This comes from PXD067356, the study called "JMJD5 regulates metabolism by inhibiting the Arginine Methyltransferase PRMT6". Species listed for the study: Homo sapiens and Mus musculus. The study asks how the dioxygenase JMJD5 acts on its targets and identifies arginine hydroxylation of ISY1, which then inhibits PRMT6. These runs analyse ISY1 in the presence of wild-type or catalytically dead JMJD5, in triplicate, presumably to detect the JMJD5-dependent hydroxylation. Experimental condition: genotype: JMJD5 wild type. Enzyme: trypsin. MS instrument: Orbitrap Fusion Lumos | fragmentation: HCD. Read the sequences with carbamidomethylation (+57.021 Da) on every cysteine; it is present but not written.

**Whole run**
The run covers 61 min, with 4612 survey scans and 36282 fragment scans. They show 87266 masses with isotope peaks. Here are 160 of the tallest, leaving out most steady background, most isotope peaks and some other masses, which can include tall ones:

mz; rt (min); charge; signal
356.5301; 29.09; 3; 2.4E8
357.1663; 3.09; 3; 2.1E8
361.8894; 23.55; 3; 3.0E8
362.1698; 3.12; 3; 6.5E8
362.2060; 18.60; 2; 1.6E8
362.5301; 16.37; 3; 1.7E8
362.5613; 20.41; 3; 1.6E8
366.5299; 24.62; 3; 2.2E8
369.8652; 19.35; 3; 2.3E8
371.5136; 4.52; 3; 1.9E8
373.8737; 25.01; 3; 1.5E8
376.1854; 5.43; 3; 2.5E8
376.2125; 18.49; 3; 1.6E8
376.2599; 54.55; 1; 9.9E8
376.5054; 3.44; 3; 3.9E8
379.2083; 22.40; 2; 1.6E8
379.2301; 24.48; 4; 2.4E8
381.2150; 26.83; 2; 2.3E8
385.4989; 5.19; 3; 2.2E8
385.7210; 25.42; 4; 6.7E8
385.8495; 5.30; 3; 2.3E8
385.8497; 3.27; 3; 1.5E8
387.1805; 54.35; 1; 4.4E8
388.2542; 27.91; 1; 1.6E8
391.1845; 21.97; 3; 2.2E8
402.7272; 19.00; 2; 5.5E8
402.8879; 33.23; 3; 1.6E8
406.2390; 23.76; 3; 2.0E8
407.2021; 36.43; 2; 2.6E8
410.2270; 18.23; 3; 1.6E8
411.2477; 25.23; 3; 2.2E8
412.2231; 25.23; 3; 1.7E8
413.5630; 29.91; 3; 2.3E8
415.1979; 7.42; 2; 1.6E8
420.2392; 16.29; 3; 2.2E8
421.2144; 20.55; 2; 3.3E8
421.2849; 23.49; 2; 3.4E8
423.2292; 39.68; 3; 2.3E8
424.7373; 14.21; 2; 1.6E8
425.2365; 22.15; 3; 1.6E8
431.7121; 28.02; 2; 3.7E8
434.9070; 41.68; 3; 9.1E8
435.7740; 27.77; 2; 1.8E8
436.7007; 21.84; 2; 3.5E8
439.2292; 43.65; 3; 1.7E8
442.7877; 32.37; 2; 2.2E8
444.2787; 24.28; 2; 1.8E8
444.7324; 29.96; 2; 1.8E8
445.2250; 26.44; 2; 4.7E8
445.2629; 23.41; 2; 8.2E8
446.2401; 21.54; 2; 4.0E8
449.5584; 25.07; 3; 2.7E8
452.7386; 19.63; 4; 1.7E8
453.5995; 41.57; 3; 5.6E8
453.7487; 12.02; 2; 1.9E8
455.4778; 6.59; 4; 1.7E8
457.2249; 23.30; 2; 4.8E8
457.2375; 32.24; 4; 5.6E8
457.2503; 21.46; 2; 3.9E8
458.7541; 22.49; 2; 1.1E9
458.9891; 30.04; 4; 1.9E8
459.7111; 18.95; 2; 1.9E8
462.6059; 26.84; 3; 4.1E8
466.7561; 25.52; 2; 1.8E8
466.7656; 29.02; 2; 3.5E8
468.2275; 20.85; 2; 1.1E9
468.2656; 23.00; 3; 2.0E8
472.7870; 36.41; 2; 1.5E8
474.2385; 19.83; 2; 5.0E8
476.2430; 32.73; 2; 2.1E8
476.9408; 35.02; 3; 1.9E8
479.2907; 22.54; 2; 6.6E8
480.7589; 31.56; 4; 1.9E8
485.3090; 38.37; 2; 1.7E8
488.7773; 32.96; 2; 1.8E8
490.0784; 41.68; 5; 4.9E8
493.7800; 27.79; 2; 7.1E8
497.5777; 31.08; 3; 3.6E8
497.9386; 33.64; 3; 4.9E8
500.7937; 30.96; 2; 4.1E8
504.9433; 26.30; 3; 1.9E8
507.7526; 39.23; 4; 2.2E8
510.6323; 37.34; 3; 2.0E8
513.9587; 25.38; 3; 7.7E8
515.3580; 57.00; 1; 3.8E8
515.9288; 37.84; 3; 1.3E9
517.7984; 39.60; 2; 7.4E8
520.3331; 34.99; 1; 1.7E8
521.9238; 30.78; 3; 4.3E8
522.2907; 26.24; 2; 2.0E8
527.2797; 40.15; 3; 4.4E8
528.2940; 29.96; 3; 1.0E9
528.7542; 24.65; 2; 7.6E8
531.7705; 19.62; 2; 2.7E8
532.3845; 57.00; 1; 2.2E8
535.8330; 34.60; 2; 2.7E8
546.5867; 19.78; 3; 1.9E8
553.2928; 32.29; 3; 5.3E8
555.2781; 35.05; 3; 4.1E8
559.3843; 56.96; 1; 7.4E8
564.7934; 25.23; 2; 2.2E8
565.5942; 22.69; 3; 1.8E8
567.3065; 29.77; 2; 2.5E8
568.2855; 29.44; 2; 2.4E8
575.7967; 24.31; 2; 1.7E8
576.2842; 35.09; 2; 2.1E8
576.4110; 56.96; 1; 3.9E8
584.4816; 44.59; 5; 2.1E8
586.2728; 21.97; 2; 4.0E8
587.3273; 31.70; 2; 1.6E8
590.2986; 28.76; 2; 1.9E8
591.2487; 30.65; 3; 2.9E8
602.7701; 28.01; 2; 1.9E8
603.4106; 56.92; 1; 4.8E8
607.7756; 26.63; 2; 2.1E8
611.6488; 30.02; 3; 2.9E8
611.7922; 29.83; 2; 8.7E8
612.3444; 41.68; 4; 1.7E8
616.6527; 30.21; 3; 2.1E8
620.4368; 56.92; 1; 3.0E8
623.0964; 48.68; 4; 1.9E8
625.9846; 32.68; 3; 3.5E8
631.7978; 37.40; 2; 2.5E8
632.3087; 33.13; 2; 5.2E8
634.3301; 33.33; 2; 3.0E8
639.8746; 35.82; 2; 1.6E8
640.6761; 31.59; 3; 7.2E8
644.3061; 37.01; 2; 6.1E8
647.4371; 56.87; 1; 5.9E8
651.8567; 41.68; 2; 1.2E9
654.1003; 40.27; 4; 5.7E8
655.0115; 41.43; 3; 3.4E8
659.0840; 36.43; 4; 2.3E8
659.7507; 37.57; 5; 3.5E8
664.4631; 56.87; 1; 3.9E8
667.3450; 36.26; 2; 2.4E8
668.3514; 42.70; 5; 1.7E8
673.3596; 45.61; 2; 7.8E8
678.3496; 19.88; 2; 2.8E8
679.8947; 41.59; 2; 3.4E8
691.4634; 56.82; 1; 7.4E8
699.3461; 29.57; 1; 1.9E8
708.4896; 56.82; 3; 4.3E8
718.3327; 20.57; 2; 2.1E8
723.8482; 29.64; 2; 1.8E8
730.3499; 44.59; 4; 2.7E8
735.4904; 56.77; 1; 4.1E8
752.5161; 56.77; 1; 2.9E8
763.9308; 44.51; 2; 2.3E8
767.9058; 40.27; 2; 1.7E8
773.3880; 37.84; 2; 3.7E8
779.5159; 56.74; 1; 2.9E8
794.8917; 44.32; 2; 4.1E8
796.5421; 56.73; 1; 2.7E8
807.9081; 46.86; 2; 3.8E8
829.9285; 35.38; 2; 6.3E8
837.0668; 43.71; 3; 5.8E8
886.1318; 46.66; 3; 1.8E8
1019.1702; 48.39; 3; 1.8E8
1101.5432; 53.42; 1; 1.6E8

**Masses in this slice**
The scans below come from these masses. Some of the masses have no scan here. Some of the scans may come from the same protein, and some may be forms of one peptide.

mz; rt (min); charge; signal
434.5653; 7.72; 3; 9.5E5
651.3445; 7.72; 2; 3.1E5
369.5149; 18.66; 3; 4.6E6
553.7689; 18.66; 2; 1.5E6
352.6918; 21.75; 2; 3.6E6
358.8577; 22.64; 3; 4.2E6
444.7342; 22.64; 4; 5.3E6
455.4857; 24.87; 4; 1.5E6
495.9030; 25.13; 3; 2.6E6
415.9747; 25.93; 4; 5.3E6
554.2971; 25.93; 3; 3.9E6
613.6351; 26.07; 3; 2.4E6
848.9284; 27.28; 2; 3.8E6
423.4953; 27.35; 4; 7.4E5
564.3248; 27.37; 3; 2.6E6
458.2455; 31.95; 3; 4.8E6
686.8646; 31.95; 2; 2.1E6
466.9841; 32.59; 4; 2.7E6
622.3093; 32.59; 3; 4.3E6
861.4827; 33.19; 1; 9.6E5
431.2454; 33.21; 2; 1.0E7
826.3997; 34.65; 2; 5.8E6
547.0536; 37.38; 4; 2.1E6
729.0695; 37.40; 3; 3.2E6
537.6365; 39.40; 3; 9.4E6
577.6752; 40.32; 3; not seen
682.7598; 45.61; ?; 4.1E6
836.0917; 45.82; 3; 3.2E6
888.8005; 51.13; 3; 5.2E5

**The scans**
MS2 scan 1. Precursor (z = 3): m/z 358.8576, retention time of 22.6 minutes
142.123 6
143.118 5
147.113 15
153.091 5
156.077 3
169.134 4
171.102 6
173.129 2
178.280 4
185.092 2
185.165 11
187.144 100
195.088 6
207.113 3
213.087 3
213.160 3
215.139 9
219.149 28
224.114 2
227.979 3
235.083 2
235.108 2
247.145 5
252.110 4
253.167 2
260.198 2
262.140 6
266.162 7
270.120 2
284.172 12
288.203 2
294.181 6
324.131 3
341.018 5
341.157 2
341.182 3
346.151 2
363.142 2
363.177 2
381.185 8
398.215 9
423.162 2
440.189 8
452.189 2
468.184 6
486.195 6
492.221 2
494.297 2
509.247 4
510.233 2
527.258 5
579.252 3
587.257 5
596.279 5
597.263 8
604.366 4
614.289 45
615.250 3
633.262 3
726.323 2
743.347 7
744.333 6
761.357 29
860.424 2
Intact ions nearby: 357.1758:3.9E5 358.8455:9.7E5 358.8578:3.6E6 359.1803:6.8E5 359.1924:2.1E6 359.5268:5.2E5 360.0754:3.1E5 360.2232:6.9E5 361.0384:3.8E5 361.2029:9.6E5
Annotation:
147.11  y_1 +K
284.17  y_2 +H
398.22  y_3 +N
527.26  y_4 +E
614.29  y_5 +S
761.36  y_6 +F
381.19  y_6++
860.42  y_7 +V
215.14  b_2 +TI
266.16  y_2-H2O
509.25  y_4-H2O
510.23  y_4-NH3
596.28  y_5-H2O
597.26  y_5-NH3
743.35  y_6-H2O
744.33  y_6-NH3
187.14  a_2
185.17  internal IV-CO
207.11  internal FS-CO
213.16  internal IV
219.15  internal VF-CO
224.11  internal NH-CO
235.11  internal FS
247.15  internal VF
252.11  internal NH
468.18  internal SENH
Top candidate: TIVFSENHK, probability 0.99

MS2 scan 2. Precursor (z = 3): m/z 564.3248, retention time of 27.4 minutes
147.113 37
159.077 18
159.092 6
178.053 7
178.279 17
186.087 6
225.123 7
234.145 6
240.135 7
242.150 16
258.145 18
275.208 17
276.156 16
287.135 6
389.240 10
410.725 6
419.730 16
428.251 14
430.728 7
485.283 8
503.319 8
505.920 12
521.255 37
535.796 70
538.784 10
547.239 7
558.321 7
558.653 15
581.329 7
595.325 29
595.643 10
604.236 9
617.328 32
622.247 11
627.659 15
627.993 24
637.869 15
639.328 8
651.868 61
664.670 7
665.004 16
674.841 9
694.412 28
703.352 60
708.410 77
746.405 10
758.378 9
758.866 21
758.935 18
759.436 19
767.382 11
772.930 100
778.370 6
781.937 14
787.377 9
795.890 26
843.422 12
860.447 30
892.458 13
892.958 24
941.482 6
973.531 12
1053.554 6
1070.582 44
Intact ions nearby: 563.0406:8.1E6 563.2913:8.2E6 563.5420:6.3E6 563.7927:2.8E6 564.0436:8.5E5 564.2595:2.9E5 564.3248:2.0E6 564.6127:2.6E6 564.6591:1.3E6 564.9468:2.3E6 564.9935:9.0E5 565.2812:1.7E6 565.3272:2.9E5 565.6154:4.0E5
Annotation:
147.11  y_1 +K
276.16  y_2 +E
389.24  y_3 +L
485.28  b_4
538.78  b_9++
595.33  b_10++ +I
651.87  b_11++ +I
708.41  b_12++ +L
772.93  b_13++ +E
258.15  y_2-H2O
758.94  y_13-H2O++
558.32  precursor-H2O+++
558.65  precursor-NH3+++
759.44  y_13-H2O++ M+1
Top candidate: RSQIYGSRQIILEK, probability 0.90

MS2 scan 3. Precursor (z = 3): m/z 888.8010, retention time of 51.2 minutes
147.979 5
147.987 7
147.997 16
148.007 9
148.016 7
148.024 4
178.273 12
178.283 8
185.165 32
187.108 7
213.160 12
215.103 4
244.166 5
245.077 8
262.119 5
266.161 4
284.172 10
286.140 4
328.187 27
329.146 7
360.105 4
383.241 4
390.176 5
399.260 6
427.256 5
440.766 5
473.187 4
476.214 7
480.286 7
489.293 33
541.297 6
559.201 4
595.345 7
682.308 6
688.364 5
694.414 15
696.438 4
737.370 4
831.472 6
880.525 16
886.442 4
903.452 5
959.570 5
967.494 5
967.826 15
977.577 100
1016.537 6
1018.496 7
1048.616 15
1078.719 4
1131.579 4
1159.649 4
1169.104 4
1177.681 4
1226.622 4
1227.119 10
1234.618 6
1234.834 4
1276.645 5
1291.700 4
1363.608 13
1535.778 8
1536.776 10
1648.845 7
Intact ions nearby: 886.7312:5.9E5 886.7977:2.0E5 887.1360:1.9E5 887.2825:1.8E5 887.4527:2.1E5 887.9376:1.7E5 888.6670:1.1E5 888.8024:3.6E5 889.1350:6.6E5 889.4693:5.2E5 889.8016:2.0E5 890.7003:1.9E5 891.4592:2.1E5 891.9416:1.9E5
Annotation:
284.17  y_2 +HK
383.24  y_3 +V
696.44  y_6 +SLL
880.53  y_8 +PS
440.77  y_8++
977.58  y_9 +P
489.29  y_9++
1048.62  y_10 +A
1291.70  y_12 +DQ
1535.78  y_14 +DE
1648.85  y_15 +L
1169.10  y_21++
1226.62  y_22++ +D
213.16  b_2 +IV
328.19  b_3 +D
427.26  b_4 +V
541.30  b_5 +N
688.36  b_6 +F
903.45  b_8 +QS
1016.54  b_9 +L
266.16  y_2-H2O
959.57  y_9-H2O
480.29  y_9-H2O++
1159.65  y_11-NH3
185.17  a_2
399.26  a_4
187.11  internal VD-CO
215.10  internal VD
245.08  internal DE
262.12  internal NF
329.15  internal DVN
360.11  internal DED
390.18  internal NFQ
473.19  internal LDED
476.21  internal DVNF
595.35  internal PPSSLL
1227.12  y_22++ M+1
1536.78  y_14 M+1
Top candidate: IVDVNFQSLLDEDQAPPSSLLVHK, probability 0.99

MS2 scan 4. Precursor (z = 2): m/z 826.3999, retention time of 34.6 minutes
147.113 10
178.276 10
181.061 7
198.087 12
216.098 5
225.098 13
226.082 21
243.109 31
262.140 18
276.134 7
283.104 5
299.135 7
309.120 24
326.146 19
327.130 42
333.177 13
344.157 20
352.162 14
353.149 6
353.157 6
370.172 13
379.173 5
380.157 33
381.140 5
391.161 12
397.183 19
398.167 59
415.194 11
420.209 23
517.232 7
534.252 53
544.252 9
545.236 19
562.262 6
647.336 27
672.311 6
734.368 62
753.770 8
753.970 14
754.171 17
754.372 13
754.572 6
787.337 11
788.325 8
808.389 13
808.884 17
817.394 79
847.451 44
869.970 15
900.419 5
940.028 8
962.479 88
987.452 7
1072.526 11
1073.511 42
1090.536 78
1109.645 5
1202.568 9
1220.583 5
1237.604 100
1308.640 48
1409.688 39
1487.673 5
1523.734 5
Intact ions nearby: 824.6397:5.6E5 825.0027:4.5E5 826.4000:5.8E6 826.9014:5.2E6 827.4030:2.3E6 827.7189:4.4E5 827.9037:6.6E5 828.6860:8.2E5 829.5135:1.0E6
Annotation:
147.11  y_1 +K
262.14  y_2 +D
333.18  y_3 +A
420.21  y_4 +S
534.25  y_5 +N
647.34  y_6 +I
734.37  y_7 +S
847.45  y_8 +L
962.48  y_9 +D
1090.54  y_10 +Q
1237.60  y_11 +F
1308.64  y_12 +A
1409.69  y_13 +T
1523.73  y_14 +N
243.11  b_2 +QN
344.16  b_3 +T
415.19  b_4 +A
562.26  b_5 +F
1072.53  y_10-H2O
1073.51  y_10-NH3
1220.58  y_11-NH3
225.10  b_2-H2O
226.08  b_2-NH3
326.15  b_3-H2O
327.13  b_3-NH3
397.18  b_4-H2O
398.17  b_4-NH3
544.25  b_5-H2O
545.24  b_5-NH3
672.31  b_6-H2O
787.34  b_7-H2O
788.33  b_7-NH3
900.42  b_8-H2O
987.45  b_9-H2O
1487.67  b_14-H2O
817.39  precursor-H2O++
198.09  internal NT-H2O
216.10  internal NT
276.13  internal FQ
391.16  internal FQD
Top candidate: QNTAFQDLSINSADK, probability 0.99

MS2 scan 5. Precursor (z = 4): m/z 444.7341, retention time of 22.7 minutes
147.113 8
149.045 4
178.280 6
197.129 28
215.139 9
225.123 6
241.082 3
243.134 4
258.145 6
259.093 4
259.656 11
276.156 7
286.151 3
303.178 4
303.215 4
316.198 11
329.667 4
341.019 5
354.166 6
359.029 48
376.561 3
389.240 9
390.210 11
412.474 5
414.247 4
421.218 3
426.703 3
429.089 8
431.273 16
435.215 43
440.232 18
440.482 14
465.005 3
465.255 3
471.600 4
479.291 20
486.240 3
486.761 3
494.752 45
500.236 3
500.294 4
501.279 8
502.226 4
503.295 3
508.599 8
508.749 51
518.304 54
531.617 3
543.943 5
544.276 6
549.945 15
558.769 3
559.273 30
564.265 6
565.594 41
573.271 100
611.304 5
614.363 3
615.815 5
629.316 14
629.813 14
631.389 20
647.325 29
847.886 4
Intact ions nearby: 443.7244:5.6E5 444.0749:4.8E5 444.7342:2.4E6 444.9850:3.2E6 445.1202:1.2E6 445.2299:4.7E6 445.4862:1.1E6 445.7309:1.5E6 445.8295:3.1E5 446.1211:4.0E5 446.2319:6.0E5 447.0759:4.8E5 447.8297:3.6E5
Annotation:
147.11  y_1 +K
303.22  y_2 +R
431.27  y_3 +Q
518.30  y_4 +S
259.66  y_4++
631.39  y_5 +L
316.20  y_5++
412.47  y_13++++
286.15  b_2 +ER
502.23  b_4 +TD
329.67  b_5++ +R
435.22  b_7++ +PN
508.75  b_8++ +F
573.27  b_9++ +E
629.81  b_10++ +L
543.94  b_13+++ +SQR
414.25  y_3-NH3
500.29  y_4-H2O
501.28  y_4-NH3
614.36  y_5-NH3
426.70  b_7-NH3++
500.24  b_8-NH3++
564.27  b_9-H2O++
440.23  precursor-H2O++++
440.48  precursor-NH3++++
215.14  internal EL-CO
225.12  internal EL-H2O
243.13  internal EL
544.28  b_13+++ M+1
Top candidate: ERTDRPNFELSQRK, probability 0.99

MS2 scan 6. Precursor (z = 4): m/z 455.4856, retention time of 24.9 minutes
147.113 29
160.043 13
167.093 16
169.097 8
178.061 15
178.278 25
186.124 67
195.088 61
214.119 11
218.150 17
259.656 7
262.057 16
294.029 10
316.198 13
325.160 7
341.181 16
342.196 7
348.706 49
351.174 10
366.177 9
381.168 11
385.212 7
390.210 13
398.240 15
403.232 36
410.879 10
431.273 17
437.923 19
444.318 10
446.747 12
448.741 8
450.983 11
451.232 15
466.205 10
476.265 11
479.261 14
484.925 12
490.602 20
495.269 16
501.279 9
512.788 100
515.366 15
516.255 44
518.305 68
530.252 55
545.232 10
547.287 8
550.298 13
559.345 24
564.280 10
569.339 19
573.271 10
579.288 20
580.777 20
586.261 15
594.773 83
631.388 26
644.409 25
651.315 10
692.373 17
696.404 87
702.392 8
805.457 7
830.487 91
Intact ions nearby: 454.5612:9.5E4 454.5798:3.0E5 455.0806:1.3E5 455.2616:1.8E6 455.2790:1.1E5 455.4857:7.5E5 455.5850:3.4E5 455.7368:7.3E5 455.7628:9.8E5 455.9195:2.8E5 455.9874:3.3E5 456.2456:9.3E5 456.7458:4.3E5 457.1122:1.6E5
Relative to scan 5, the neutral mass is about 43.01 Da heavier. The peaks in common include that scan's y_1, y_3, y_4, y_4++, y_5 and y_5++. Shifted by that mass, divided by the ion's charge: scan 5's b_4 to 545.23, b_5++ to 351.17, b_8++ to 530.25, b_9++ to 594.77, b_10++ to 651.32.
Annotation:
147.11  y_1 +K
431.27  y_3 +QR
518.31  y_4 +S
259.66  y_4++
631.39  y_5 +L
316.20  y_5++
545.23  b_4
351.17  b_5++ +R
530.25  b_8++ +PNF
594.77  b_9++ +E
651.32  b_10++ +L
501.28  y_4-NH3
586.26  b_9-NH3++
450.98  precursor-H2O++++
451.23  precursor-NH3++++
Top candidate: [Carbamyl]-ERTDRPNFELSQRK, probability 0.80

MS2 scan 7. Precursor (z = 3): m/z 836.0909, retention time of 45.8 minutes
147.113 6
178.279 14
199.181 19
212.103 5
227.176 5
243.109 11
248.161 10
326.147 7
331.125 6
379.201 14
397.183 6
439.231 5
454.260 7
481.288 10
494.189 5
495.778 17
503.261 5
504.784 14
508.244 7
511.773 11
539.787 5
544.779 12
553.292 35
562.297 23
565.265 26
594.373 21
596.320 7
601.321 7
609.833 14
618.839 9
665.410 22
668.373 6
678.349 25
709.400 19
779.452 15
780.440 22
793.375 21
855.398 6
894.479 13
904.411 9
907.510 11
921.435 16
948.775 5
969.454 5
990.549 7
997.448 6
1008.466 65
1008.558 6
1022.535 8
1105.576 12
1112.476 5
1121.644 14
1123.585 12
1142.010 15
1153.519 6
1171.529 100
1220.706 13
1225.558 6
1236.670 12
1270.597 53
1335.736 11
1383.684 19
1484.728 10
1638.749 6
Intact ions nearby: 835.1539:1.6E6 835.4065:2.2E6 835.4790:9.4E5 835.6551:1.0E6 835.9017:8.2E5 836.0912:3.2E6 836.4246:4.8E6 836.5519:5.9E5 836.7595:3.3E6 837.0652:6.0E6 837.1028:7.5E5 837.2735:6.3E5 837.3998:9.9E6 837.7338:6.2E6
Annotation:
147.11  y_1 +K
248.16  y_2 +T
379.20  y_3 +M
508.24  y_4 +E
565.27  y_5 +G
678.35  y_6 +L
793.38  y_7 +D
921.44  y_8 +Q
1008.47  y_9 +S
1171.53  y_10 +Y
1270.60  y_11 +V
1383.68  y_12 +L
1484.73  y_13 +T
596.32  b_5
709.40  b_6 +L
780.44  b_7 +A
894.48  b_8 +N
1022.54  b_9 +Q
511.77  b_9++
1123.59  b_10 +T
562.30  b_10++
1236.67  b_11 +L
618.84  b_11++
1335.74  b_12 +V
668.37  b_12++
904.41  y_8-NH3
1153.52  y_10-H2O
855.40  y_15-NH3++
439.23  b_8-NH3++
503.26  b_9-NH3++
1105.58  b_10-H2O
553.29  b_10-H2O++
609.83  b_11-H2O++
199.18  internal LL-CO
227.18  internal LL
243.11  internal NQ
331.13  internal SQD
481.29  internal PRNL
494.19  internal YSQD
594.37  internal PRNLL
665.41  internal PRNLLA
Top candidate: DPRNLLANQTLVYSQDLGEMTK, probability 0.99

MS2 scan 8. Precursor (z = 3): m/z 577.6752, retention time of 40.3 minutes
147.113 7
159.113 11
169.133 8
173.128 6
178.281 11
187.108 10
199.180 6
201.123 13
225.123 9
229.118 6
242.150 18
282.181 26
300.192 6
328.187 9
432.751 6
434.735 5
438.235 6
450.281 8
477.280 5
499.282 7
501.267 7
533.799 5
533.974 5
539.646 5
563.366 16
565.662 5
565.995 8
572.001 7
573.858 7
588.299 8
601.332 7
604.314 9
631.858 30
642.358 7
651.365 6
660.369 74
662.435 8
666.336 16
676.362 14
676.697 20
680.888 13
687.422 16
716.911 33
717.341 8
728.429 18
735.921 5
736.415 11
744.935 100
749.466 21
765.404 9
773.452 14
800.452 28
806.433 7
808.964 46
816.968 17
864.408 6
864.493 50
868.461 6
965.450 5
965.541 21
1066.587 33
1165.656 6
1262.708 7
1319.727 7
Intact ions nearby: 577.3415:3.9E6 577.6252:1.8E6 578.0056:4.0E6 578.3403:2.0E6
Annotation:
147.11  y_1 +K
450.28  y_3 +FR
563.37  y_4 +L
662.44  y_5 +V
749.47  y_6 +S
573.86  y_9++ +RQL
687.42  y_11++ +NL
744.94  y_12++ +D
808.96  y_13++ +Q
539.65  y_13+++
242.15  b_2 +LQ
868.46  b_7
434.74  b_7++
736.42  y_12-NH3++
800.45  y_13-NH3++
225.12  b_2-NH3
631.86  b_11-H2O++
159.11  internal SV-CO
173.13  internal LS-CO
187.11  internal SV
201.12  internal LS
282.18  internal LSV-H2O
300.19  internal LSV
Top candidate: LQDNLRQLSVLFRK with an M+1 precursor, probability 0.99

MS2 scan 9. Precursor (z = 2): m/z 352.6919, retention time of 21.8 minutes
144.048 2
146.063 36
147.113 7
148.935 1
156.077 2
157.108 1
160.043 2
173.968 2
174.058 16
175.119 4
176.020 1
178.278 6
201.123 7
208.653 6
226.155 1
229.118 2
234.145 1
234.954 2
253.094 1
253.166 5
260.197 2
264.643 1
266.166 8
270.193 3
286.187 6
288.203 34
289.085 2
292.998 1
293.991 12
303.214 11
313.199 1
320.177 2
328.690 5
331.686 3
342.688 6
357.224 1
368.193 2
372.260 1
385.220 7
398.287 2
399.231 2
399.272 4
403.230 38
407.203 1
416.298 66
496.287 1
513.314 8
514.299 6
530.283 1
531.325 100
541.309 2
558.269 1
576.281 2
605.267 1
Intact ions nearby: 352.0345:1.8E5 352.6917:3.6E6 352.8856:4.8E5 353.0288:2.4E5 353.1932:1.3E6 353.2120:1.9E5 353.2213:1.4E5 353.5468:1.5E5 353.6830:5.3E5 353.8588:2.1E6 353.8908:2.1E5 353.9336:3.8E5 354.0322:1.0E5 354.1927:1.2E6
Annotation: none made
Top candidate: unidentified

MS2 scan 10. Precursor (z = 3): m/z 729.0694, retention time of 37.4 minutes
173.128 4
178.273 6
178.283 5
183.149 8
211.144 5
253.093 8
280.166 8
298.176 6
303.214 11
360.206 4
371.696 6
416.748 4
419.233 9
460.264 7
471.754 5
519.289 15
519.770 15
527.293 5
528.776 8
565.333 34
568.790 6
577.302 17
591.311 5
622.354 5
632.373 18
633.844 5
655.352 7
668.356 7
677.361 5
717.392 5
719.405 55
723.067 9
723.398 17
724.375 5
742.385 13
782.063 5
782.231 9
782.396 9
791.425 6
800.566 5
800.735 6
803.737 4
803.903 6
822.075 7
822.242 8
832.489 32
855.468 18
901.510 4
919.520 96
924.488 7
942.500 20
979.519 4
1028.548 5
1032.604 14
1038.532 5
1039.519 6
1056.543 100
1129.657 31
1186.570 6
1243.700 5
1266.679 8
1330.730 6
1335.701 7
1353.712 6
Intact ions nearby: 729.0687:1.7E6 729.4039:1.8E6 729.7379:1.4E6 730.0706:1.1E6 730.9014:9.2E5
Annotation:
303.21  y_2 +RK
519.29  y_4 +TD
632.37  y_5 +L
719.41  y_6 +S
360.21  y_6++
832.49  y_7 +I
416.75  y_7++
919.52  y_8 +S
460.26  y_8++
1032.60  y_9 +L
1129.66  y_10 +P
565.33  y_10++
1243.70  y_11 +N
622.35  y_11++
1330.73  y_12 +S
527.29  b_4
655.35  b_5 +Q
742.39  b_6 +S
371.70  b_6++
855.47  b_7 +L
942.50  b_8 +S
471.75  b_8++
1056.54  b_9 +N
528.78  b_9++
577.30  b_10++ +P
1266.68  b_11 +L
633.84  b_11++
1353.71  b_12 +S
677.36  b_12++
901.51  y_8-H2O
724.38  b_6-H2O
419.23  b_7-H2O++
924.49  b_8-H2O
1038.53  b_9-H2O
1039.52  b_9-NH3
519.77  b_9-H2O++
568.79  b_10-NH3++
1335.70  b_12-H2O
668.36  b_12-H2O++
1028.55  a_9
723.07  precursor-H2O+++
723.40  precursor-NH3+++
183.15  internal PL-CO
211.14  internal PL
280.17  internal PLS-H2O
298.18  internal PLS
Top candidate: ERIQQSLSNPLSISLTDRK, probability 0.99

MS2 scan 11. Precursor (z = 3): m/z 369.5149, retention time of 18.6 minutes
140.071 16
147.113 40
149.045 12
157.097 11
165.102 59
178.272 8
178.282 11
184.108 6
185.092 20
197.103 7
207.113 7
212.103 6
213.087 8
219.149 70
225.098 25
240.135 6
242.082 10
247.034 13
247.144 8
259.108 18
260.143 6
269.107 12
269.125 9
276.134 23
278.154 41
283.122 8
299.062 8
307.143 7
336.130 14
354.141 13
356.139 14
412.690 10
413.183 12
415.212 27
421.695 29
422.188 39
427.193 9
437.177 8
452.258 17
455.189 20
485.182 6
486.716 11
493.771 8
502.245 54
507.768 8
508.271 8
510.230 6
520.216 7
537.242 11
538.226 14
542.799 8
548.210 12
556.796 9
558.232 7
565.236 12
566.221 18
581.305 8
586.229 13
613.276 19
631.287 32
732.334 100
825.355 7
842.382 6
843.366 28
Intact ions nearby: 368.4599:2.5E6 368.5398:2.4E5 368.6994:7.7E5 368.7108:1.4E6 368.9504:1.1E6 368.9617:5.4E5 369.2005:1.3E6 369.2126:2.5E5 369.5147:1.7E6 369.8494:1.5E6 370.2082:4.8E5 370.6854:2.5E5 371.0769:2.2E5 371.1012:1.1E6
Annotation:
147.11  y_1 +K
278.15  y_2 +M
415.21  y_3 +H
502.25  y_4 +S
631.29  y_5 +E
732.33  y_6 +T
247.14  b_2 +VF
260.14  y_2-H2O
613.28  y_5-H2O
307.14  y_5-H2O++
842.38  y_7-H2O
843.37  y_7-NH3
421.70  y_7-H2O++
422.19  y_7-NH3++
219.15  a_2
197.10  internal SH-CO
225.10  internal SH
269.11  internal HM
276.13  internal FQ
336.13  internal ESH-H2O
354.14  internal ESH
356.14  internal SHM
455.19  internal TESH
485.18  internal ESHM
Top candidate: VFQTESHMK, probability 0.99

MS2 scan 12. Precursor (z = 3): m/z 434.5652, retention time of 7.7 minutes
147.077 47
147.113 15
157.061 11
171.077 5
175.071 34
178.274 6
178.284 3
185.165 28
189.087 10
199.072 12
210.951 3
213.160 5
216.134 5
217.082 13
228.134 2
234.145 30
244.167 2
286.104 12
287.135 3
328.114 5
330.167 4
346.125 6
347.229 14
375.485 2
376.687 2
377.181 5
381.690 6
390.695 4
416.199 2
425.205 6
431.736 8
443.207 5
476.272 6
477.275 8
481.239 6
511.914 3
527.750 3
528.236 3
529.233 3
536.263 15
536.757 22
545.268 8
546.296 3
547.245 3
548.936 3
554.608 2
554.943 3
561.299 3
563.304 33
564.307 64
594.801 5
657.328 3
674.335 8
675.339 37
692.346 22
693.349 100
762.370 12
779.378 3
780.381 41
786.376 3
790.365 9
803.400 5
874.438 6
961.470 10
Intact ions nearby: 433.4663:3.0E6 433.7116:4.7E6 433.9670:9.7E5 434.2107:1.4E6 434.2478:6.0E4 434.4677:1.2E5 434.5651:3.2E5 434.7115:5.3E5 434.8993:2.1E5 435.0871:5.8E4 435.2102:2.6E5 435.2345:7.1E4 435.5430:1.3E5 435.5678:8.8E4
Annotation:
147.11  y_1 +K
561.30  y_4 +ERE
675.34  y_5 +N
803.40  y_6 +Q
874.44  y_7 +A
961.47  y_8 +S
481.24  y_8++
545.27  y_9++ +Q
594.80  y_10++ +V
213.16  b_2 +LV
657.33  y_5-H2O
786.38  y_6-NH3
536.26  y_9-H2O++
536.76  y_9-NH3++
185.17  a_2
287.14  internal QSA
529.23  internal NERE
Top candidate: LVQSAQNEREK, probability 0.99

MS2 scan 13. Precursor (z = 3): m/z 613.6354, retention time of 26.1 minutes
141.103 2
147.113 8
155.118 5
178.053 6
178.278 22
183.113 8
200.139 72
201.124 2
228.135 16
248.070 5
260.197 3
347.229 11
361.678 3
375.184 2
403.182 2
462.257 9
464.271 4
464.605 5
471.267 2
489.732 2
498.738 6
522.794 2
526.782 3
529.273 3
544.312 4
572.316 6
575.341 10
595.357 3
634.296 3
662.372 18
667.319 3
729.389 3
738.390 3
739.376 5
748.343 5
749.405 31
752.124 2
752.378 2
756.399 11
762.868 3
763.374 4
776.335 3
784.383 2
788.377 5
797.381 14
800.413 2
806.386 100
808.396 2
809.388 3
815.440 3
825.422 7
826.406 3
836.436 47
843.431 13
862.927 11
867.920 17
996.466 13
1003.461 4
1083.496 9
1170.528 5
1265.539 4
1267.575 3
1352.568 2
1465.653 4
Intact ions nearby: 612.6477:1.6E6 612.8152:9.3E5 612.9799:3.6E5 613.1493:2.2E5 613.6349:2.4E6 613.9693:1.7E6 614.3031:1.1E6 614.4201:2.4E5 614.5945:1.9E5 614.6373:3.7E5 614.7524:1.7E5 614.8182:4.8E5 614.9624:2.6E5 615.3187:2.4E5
Annotation:
147.11  y_1 +K
260.20  y_2 +I
347.23  y_3 +S
462.26  y_4 +D
575.34  y_5 +L
662.37  y_6 +S
749.41  y_7 +S
836.44  y_8 +S
996.47  y_9 +C
498.74  y_9++
1083.50  y_10 +S
1170.53  y_11 +S
1267.58  y_12 +P
634.30  y_12++
762.87  y_14++ +RT
806.39  y_15++ +S
862.93  y_16++ +L
228.14  b_2 +NL
471.27  b_4 +SR
572.32  b_5 +T
756.40  b_7 +PS
843.43  b_8 +S
1003.46  b_9 +C
489.73  y_9-H2O++
797.38  y_15-H2O++
738.39  b_7-H2O
739.38  b_7-NH3
825.42  b_8-H2O
826.41  b_8-NH3
200.14  a_2
815.44  a_8
183.11  internal LS-H2O
201.12  internal LS
248.07  internal SC
403.18  internal SSLD
763.37  y_14++ M+1
Top candidate: NLSRTPSSCSSSLDSIK, probability 0.99

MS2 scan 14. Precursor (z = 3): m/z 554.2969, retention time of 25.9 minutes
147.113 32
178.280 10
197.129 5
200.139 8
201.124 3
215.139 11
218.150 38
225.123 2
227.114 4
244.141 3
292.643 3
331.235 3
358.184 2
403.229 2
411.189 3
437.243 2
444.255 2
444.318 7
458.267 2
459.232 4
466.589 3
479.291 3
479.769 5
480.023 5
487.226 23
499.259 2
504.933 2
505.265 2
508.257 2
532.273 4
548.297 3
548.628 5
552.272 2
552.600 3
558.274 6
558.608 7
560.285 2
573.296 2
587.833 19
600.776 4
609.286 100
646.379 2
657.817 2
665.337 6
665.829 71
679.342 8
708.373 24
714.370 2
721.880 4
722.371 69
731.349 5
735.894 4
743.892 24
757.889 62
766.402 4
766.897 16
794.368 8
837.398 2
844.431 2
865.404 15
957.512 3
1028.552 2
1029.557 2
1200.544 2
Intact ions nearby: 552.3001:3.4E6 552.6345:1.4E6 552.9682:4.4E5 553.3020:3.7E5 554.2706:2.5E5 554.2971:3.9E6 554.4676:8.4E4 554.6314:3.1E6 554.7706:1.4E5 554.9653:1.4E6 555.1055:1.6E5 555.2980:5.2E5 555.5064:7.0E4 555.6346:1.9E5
Annotation:
147.11  y_1 +K
218.15  y_2 +A
331.24  y_3 +I
444.32  y_4 +I
646.38  y_6 +SD
587.83  y_10++
244.14  b_2 +SR
358.18  b_3 +N
487.23  b_4 +E
292.64  b_5++ +P
731.35  b_6 +F
508.26  b_8++ +QR
609.29  b_10++ +SD
665.83  b_11++ +I
722.37  b_12++ +I
757.89  b_13++ +A
200.14  y_2-H2O
201.12  y_2-NH3
227.11  b_2-NH3
1200.54  b_10-NH3
600.78  b_10-NH3++
459.23  a_4
548.30  precursor-H2O+++
548.63  precursor-NH3+++
Top candidate: SRNEPFQRSDIIAK, probability 0.99

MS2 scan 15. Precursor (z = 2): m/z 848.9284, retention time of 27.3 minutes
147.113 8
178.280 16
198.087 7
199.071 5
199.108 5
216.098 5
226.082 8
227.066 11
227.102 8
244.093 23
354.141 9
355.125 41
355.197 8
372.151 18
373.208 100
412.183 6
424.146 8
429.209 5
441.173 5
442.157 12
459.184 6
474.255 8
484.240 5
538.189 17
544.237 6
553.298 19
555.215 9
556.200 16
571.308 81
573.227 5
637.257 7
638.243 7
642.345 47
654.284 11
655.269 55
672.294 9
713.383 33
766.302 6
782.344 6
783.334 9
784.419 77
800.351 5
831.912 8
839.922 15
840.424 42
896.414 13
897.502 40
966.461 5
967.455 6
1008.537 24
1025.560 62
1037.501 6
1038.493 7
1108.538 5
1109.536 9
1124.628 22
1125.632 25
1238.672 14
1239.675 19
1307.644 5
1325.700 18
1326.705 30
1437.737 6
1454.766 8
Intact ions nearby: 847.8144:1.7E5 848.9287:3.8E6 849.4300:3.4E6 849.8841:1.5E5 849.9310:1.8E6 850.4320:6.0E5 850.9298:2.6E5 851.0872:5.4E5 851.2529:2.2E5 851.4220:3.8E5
Annotation:
147.11  y_1 +K
373.21  y_3 +PE
474.26  y_4 +T
571.31  y_5 +P
642.35  y_6 +A
713.38  y_7 +A
784.42  y_8 +A
897.50  y_9 +I
1025.56  y_10 +Q
1124.63  y_11 +V
1238.67  y_12 +N
1325.70  y_13 +S
244.09  b_2 +QD
372.15  b_3 +Q
459.18  b_4 +S
573.23  b_5 +N
672.29  b_6 +V
800.35  b_7 +Q
355.20  y_3-H2O
553.30  y_5-H2O
1008.54  y_10-NH3
226.08  b_2-H2O
227.07  b_2-NH3
354.14  b_3-H2O
355.13  b_3-NH3
441.17  b_4-H2O
442.16  b_4-NH3
555.22  b_5-H2O
556.20  b_5-NH3
654.28  b_6-H2O
655.27  b_6-NH3
782.34  b_7-H2O
783.33  b_7-NH3
896.41  b_8-NH3
966.46  b_9-H2O
967.46  b_9-NH3
1037.50  b_10-H2O
1038.49  b_10-NH3
1108.54  b_11-H2O
216.10  a_2
839.92  precursor-H2O++
199.11  internal PT
227.10  internal PE
429.21  internal QSNV
1125.63  y_11 M+1
1239.68  y_12 M+1
Top candidate: QDQSNVQIAAAPTPEK, probability 0.99

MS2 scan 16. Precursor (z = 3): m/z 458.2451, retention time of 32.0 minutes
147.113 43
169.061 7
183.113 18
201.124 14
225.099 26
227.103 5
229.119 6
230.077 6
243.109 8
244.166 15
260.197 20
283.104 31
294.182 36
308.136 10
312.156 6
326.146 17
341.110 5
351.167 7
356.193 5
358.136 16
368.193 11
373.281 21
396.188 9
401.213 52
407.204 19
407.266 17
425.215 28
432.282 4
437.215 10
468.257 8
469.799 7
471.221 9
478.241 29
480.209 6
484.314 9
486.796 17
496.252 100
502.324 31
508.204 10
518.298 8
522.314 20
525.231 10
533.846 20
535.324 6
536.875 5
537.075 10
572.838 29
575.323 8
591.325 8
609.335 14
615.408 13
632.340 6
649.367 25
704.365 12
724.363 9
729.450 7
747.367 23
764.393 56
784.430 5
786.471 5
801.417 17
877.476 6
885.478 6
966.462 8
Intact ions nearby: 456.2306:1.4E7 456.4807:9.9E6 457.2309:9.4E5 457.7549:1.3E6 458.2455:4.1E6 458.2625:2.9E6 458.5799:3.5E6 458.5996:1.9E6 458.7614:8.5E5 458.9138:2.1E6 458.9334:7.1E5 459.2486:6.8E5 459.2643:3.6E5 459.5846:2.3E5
Annotation:
147.11  y_1 +K
294.18  y_2 +F
407.27  y_3 +I
535.32  y_4 +Q
649.37  y_5 +N
764.39  y_6 +D
877.48  y_7 +I
225.10  b_2 +SH
326.15  b_3 +T
425.22  b_4 +V
496.25  b_5 +A
609.34  b_6 +I
724.36  b_7 +D
966.46  b_9 +NQ
518.30  y_4-NH3
632.34  y_5-NH3
747.37  y_6-NH3
308.14  b_3-H2O
407.20  b_4-H2O
478.24  b_5-H2O
591.33  b_6-H2O
468.26  a_5
183.11  internal TV-H2O
201.12  internal TV
229.12  internal ID
230.08  internal DN
243.11  internal NQ
356.19  internal NQI
358.14  internal DNQ
471.22  internal IDNQ
Top candidate: SHTVAIDNQIFK, probability 0.99

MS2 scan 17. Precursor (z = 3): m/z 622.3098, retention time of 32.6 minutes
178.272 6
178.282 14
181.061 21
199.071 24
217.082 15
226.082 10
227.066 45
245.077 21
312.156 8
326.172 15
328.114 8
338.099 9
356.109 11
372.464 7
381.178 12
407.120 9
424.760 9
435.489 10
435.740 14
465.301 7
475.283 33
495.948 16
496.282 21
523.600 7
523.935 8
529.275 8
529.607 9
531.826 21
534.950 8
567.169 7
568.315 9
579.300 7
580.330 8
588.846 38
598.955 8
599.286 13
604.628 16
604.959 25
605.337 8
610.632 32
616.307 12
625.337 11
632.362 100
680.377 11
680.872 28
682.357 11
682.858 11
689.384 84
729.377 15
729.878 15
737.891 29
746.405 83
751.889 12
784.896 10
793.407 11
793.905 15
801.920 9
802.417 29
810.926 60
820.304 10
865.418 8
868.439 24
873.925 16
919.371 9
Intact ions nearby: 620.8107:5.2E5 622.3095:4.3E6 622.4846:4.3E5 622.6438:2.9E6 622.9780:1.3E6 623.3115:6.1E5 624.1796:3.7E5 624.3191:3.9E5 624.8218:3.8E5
Annotation:
424.76  y_6++
475.28  y_7++ +T
531.83  y_8++ +I
588.85  y_9++ +N
632.36  y_10++ +S
689.38  y_11++ +N
746.41  y_12++ +N
810.93  y_13++ +E
868.44  y_14++ +D
579.30  y_14+++
245.08  b_2 +ED
580.33  y_9-NH3++
680.38  y_11-H2O++
680.87  y_11-NH3++
737.89  y_12-NH3++
801.92  y_13-H2O++
802.42  y_13-NH3++
227.07  b_2-H2O
356.11  b_3-H2O
217.08  a_2
616.31  precursor-H2O+++
Top candidate: EDENNSNITRLFREK, probability 0.99

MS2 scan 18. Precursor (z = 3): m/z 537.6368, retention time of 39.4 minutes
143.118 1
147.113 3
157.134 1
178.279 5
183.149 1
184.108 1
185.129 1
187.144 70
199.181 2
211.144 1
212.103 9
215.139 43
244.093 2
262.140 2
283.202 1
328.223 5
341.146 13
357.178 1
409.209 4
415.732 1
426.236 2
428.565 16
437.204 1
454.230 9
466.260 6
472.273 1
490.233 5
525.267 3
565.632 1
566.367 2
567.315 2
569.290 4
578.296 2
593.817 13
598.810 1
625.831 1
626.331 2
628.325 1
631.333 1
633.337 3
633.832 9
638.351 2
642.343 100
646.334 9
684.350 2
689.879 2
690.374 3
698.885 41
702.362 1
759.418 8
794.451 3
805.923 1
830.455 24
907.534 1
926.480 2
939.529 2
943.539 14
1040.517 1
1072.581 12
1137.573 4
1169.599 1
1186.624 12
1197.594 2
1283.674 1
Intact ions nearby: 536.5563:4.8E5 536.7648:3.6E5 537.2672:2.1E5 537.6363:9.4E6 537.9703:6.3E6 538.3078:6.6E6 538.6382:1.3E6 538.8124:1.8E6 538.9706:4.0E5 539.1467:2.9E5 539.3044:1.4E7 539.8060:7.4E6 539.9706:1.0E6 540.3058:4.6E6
Annotation:
147.11  y_1 +K
262.14  y_2 +D
490.23  y_4 +PM
646.33  y_5 +R
759.42  y_6 +I
830.46  y_7 +A
415.73  y_7++
943.54  y_8 +I
472.27  y_8++
1072.58  y_9 +E
1186.62  y_10 +N
593.82  y_10++
1283.67  y_11 +P
642.34  y_11++
428.57  y_11+++
698.89  y_12++ +L
466.26  y_12+++
215.14  b_2 +TL
328.22  b_3 +L
628.33  y_5-H2O
1169.60  y_10-NH3
633.34  y_11-H2O++
633.83  y_11-NH3++
689.88  y_12-H2O++
690.37  y_12-NH3++
187.14  a_2
157.13  internal IA-CO
183.15  internal LP-CO
184.11  internal PN-CO
185.13  internal IA
211.14  internal LP
212.10  internal PN
244.09  internal NE
341.15  internal PNE
357.18  internal NEI
454.23  internal LPNE
525.27  internal PNEIA
638.35  internal PNEIAI
Top candidate: TLLPNEIAIRPMDK, probability 0.99

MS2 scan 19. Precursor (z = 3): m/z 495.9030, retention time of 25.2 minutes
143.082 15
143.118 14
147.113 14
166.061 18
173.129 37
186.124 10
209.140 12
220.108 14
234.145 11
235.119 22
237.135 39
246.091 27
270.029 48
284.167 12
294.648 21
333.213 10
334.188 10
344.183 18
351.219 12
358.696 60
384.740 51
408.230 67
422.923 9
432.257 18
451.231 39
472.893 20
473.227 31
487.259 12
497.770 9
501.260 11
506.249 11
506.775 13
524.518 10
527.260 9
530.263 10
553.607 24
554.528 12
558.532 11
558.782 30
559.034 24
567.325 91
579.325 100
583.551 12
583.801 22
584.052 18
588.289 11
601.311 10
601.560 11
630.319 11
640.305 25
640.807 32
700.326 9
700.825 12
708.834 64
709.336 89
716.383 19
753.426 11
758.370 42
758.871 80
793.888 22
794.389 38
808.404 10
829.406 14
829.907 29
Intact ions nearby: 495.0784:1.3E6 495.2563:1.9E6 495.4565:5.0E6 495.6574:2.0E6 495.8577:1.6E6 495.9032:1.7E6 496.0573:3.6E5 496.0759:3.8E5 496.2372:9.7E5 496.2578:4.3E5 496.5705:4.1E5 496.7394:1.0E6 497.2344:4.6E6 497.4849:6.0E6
Annotation:
147.11  y_1 +K
234.15  y_2 +S
333.21  y_3 +V
567.33  y_5 +PH
284.17  y_5++
753.43  y_7 +SV
246.09  b_2 +MN
Top candidate: MNVNCNSVPHVSK, probability 0.90

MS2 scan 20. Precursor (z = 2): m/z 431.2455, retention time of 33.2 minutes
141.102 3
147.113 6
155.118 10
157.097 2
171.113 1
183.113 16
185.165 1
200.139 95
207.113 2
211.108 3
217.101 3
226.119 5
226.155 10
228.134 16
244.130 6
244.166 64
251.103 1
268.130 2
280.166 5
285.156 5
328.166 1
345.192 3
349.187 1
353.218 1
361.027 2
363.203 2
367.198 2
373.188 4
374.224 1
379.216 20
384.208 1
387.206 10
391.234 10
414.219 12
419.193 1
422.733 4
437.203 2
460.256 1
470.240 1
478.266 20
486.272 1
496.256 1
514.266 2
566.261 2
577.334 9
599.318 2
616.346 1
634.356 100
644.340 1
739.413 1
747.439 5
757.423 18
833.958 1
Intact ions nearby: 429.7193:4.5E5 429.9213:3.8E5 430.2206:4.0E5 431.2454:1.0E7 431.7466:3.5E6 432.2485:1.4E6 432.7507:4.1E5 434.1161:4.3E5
Annotation:
147.11  y_1 +K
244.17  y_2 +P
391.23  y_3 +F
478.27  y_4 +S
577.33  y_5 +V
634.36  y_6 +G
747.44  y_7 +L
374.22  y_7++
228.13  b_2 +NL
285.16  b_3 +G
226.16  y_2-H2O
460.26  y_4-H2O
280.17  y_5-H2O++
616.35  y_6-H2O
211.11  b_2-NH3
268.13  b_3-NH3
367.20  b_4-NH3
200.14  a_2
422.73  precursor-NH3++
157.10  internal GV
171.11  internal LG
226.12  internal GVS-H2O
244.13  internal GVS
Top candidate: NLGVSFPK, probability 0.99

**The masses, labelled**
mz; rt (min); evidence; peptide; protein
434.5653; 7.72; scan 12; LVQSAQNEREK; KNL1
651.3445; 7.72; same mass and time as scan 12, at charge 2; LVQSAQNEREK; KNL1
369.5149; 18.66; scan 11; VFQTESHMK; KNL1
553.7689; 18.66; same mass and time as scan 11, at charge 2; VFQTESHMK; KNL1
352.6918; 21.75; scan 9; no label; -
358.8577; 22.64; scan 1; TIVFSENHK; KNL1
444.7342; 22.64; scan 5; ERTDRPNFELSQRK; KNL1
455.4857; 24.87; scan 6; [Carbamyl]-ERTDRPNFELSQRK (uncertain); KNL1, if the peptide is right
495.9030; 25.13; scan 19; MNVNCNSVPHVSK; KNL1
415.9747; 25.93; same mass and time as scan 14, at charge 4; SRNEPFQRSDIIAK; KNL1
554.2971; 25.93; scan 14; SRNEPFQRSDIIAK; KNL1
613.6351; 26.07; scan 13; NLSRTPSSCSSSLDSIK; KNL1
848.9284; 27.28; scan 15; QDQSNVQIAAAPTPEK; KNL1
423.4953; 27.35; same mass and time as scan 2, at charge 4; RSQIYGSRQIILEK; XRCC6
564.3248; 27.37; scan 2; RSQIYGSRQIILEK; XRCC6
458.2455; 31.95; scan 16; SHTVAIDNQIFK; KNL1
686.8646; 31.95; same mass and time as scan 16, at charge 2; SHTVAIDNQIFK; KNL1
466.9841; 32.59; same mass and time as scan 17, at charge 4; EDENNSNITRLFREK; KNL1
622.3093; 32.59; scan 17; EDENNSNITRLFREK; KNL1
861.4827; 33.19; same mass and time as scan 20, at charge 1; NLGVSFPK; KNL1
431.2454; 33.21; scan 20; NLGVSFPK; KNL1
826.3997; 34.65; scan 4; QNTAFQDLSINSADK; KNL1
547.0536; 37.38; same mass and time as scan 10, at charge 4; ERIQQSLSNPLSISLTDRK; KNL1
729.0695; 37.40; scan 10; ERIQQSLSNPLSISLTDRK; KNL1
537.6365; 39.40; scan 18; TLLPNEIAIRPMDK; KNL1
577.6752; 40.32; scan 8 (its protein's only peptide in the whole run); LQDNLRQLSVLFRK with an M+1 precursor; MED30 (rests on one peptide)
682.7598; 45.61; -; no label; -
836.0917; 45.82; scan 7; DPRNLLANQTLVYSQDLGEMTK; KNL1
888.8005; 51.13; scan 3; IVDVNFQSLLDEDQAPPSSLLVHK; KNL1

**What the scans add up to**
- Scans 1, 3, 4, 5, 7, 10, 11, 12, 13, 14, 15, 16, 17, 18, 19 and 20: 16 peptides of Outer kinetochore KNL1 complex subunit KNL1 (KNL1, Q8NG31). These scans cover residues 67-75, 289-303, 394-408, 515-542, 558-589, 644-657, 994-1007, 1101-1109, 1166-1179, 1222-1229, 1420-1441, 1839-1855, 2023-2033 and 2177-2200 of its 2342 residues. Scan 6 may belong here too.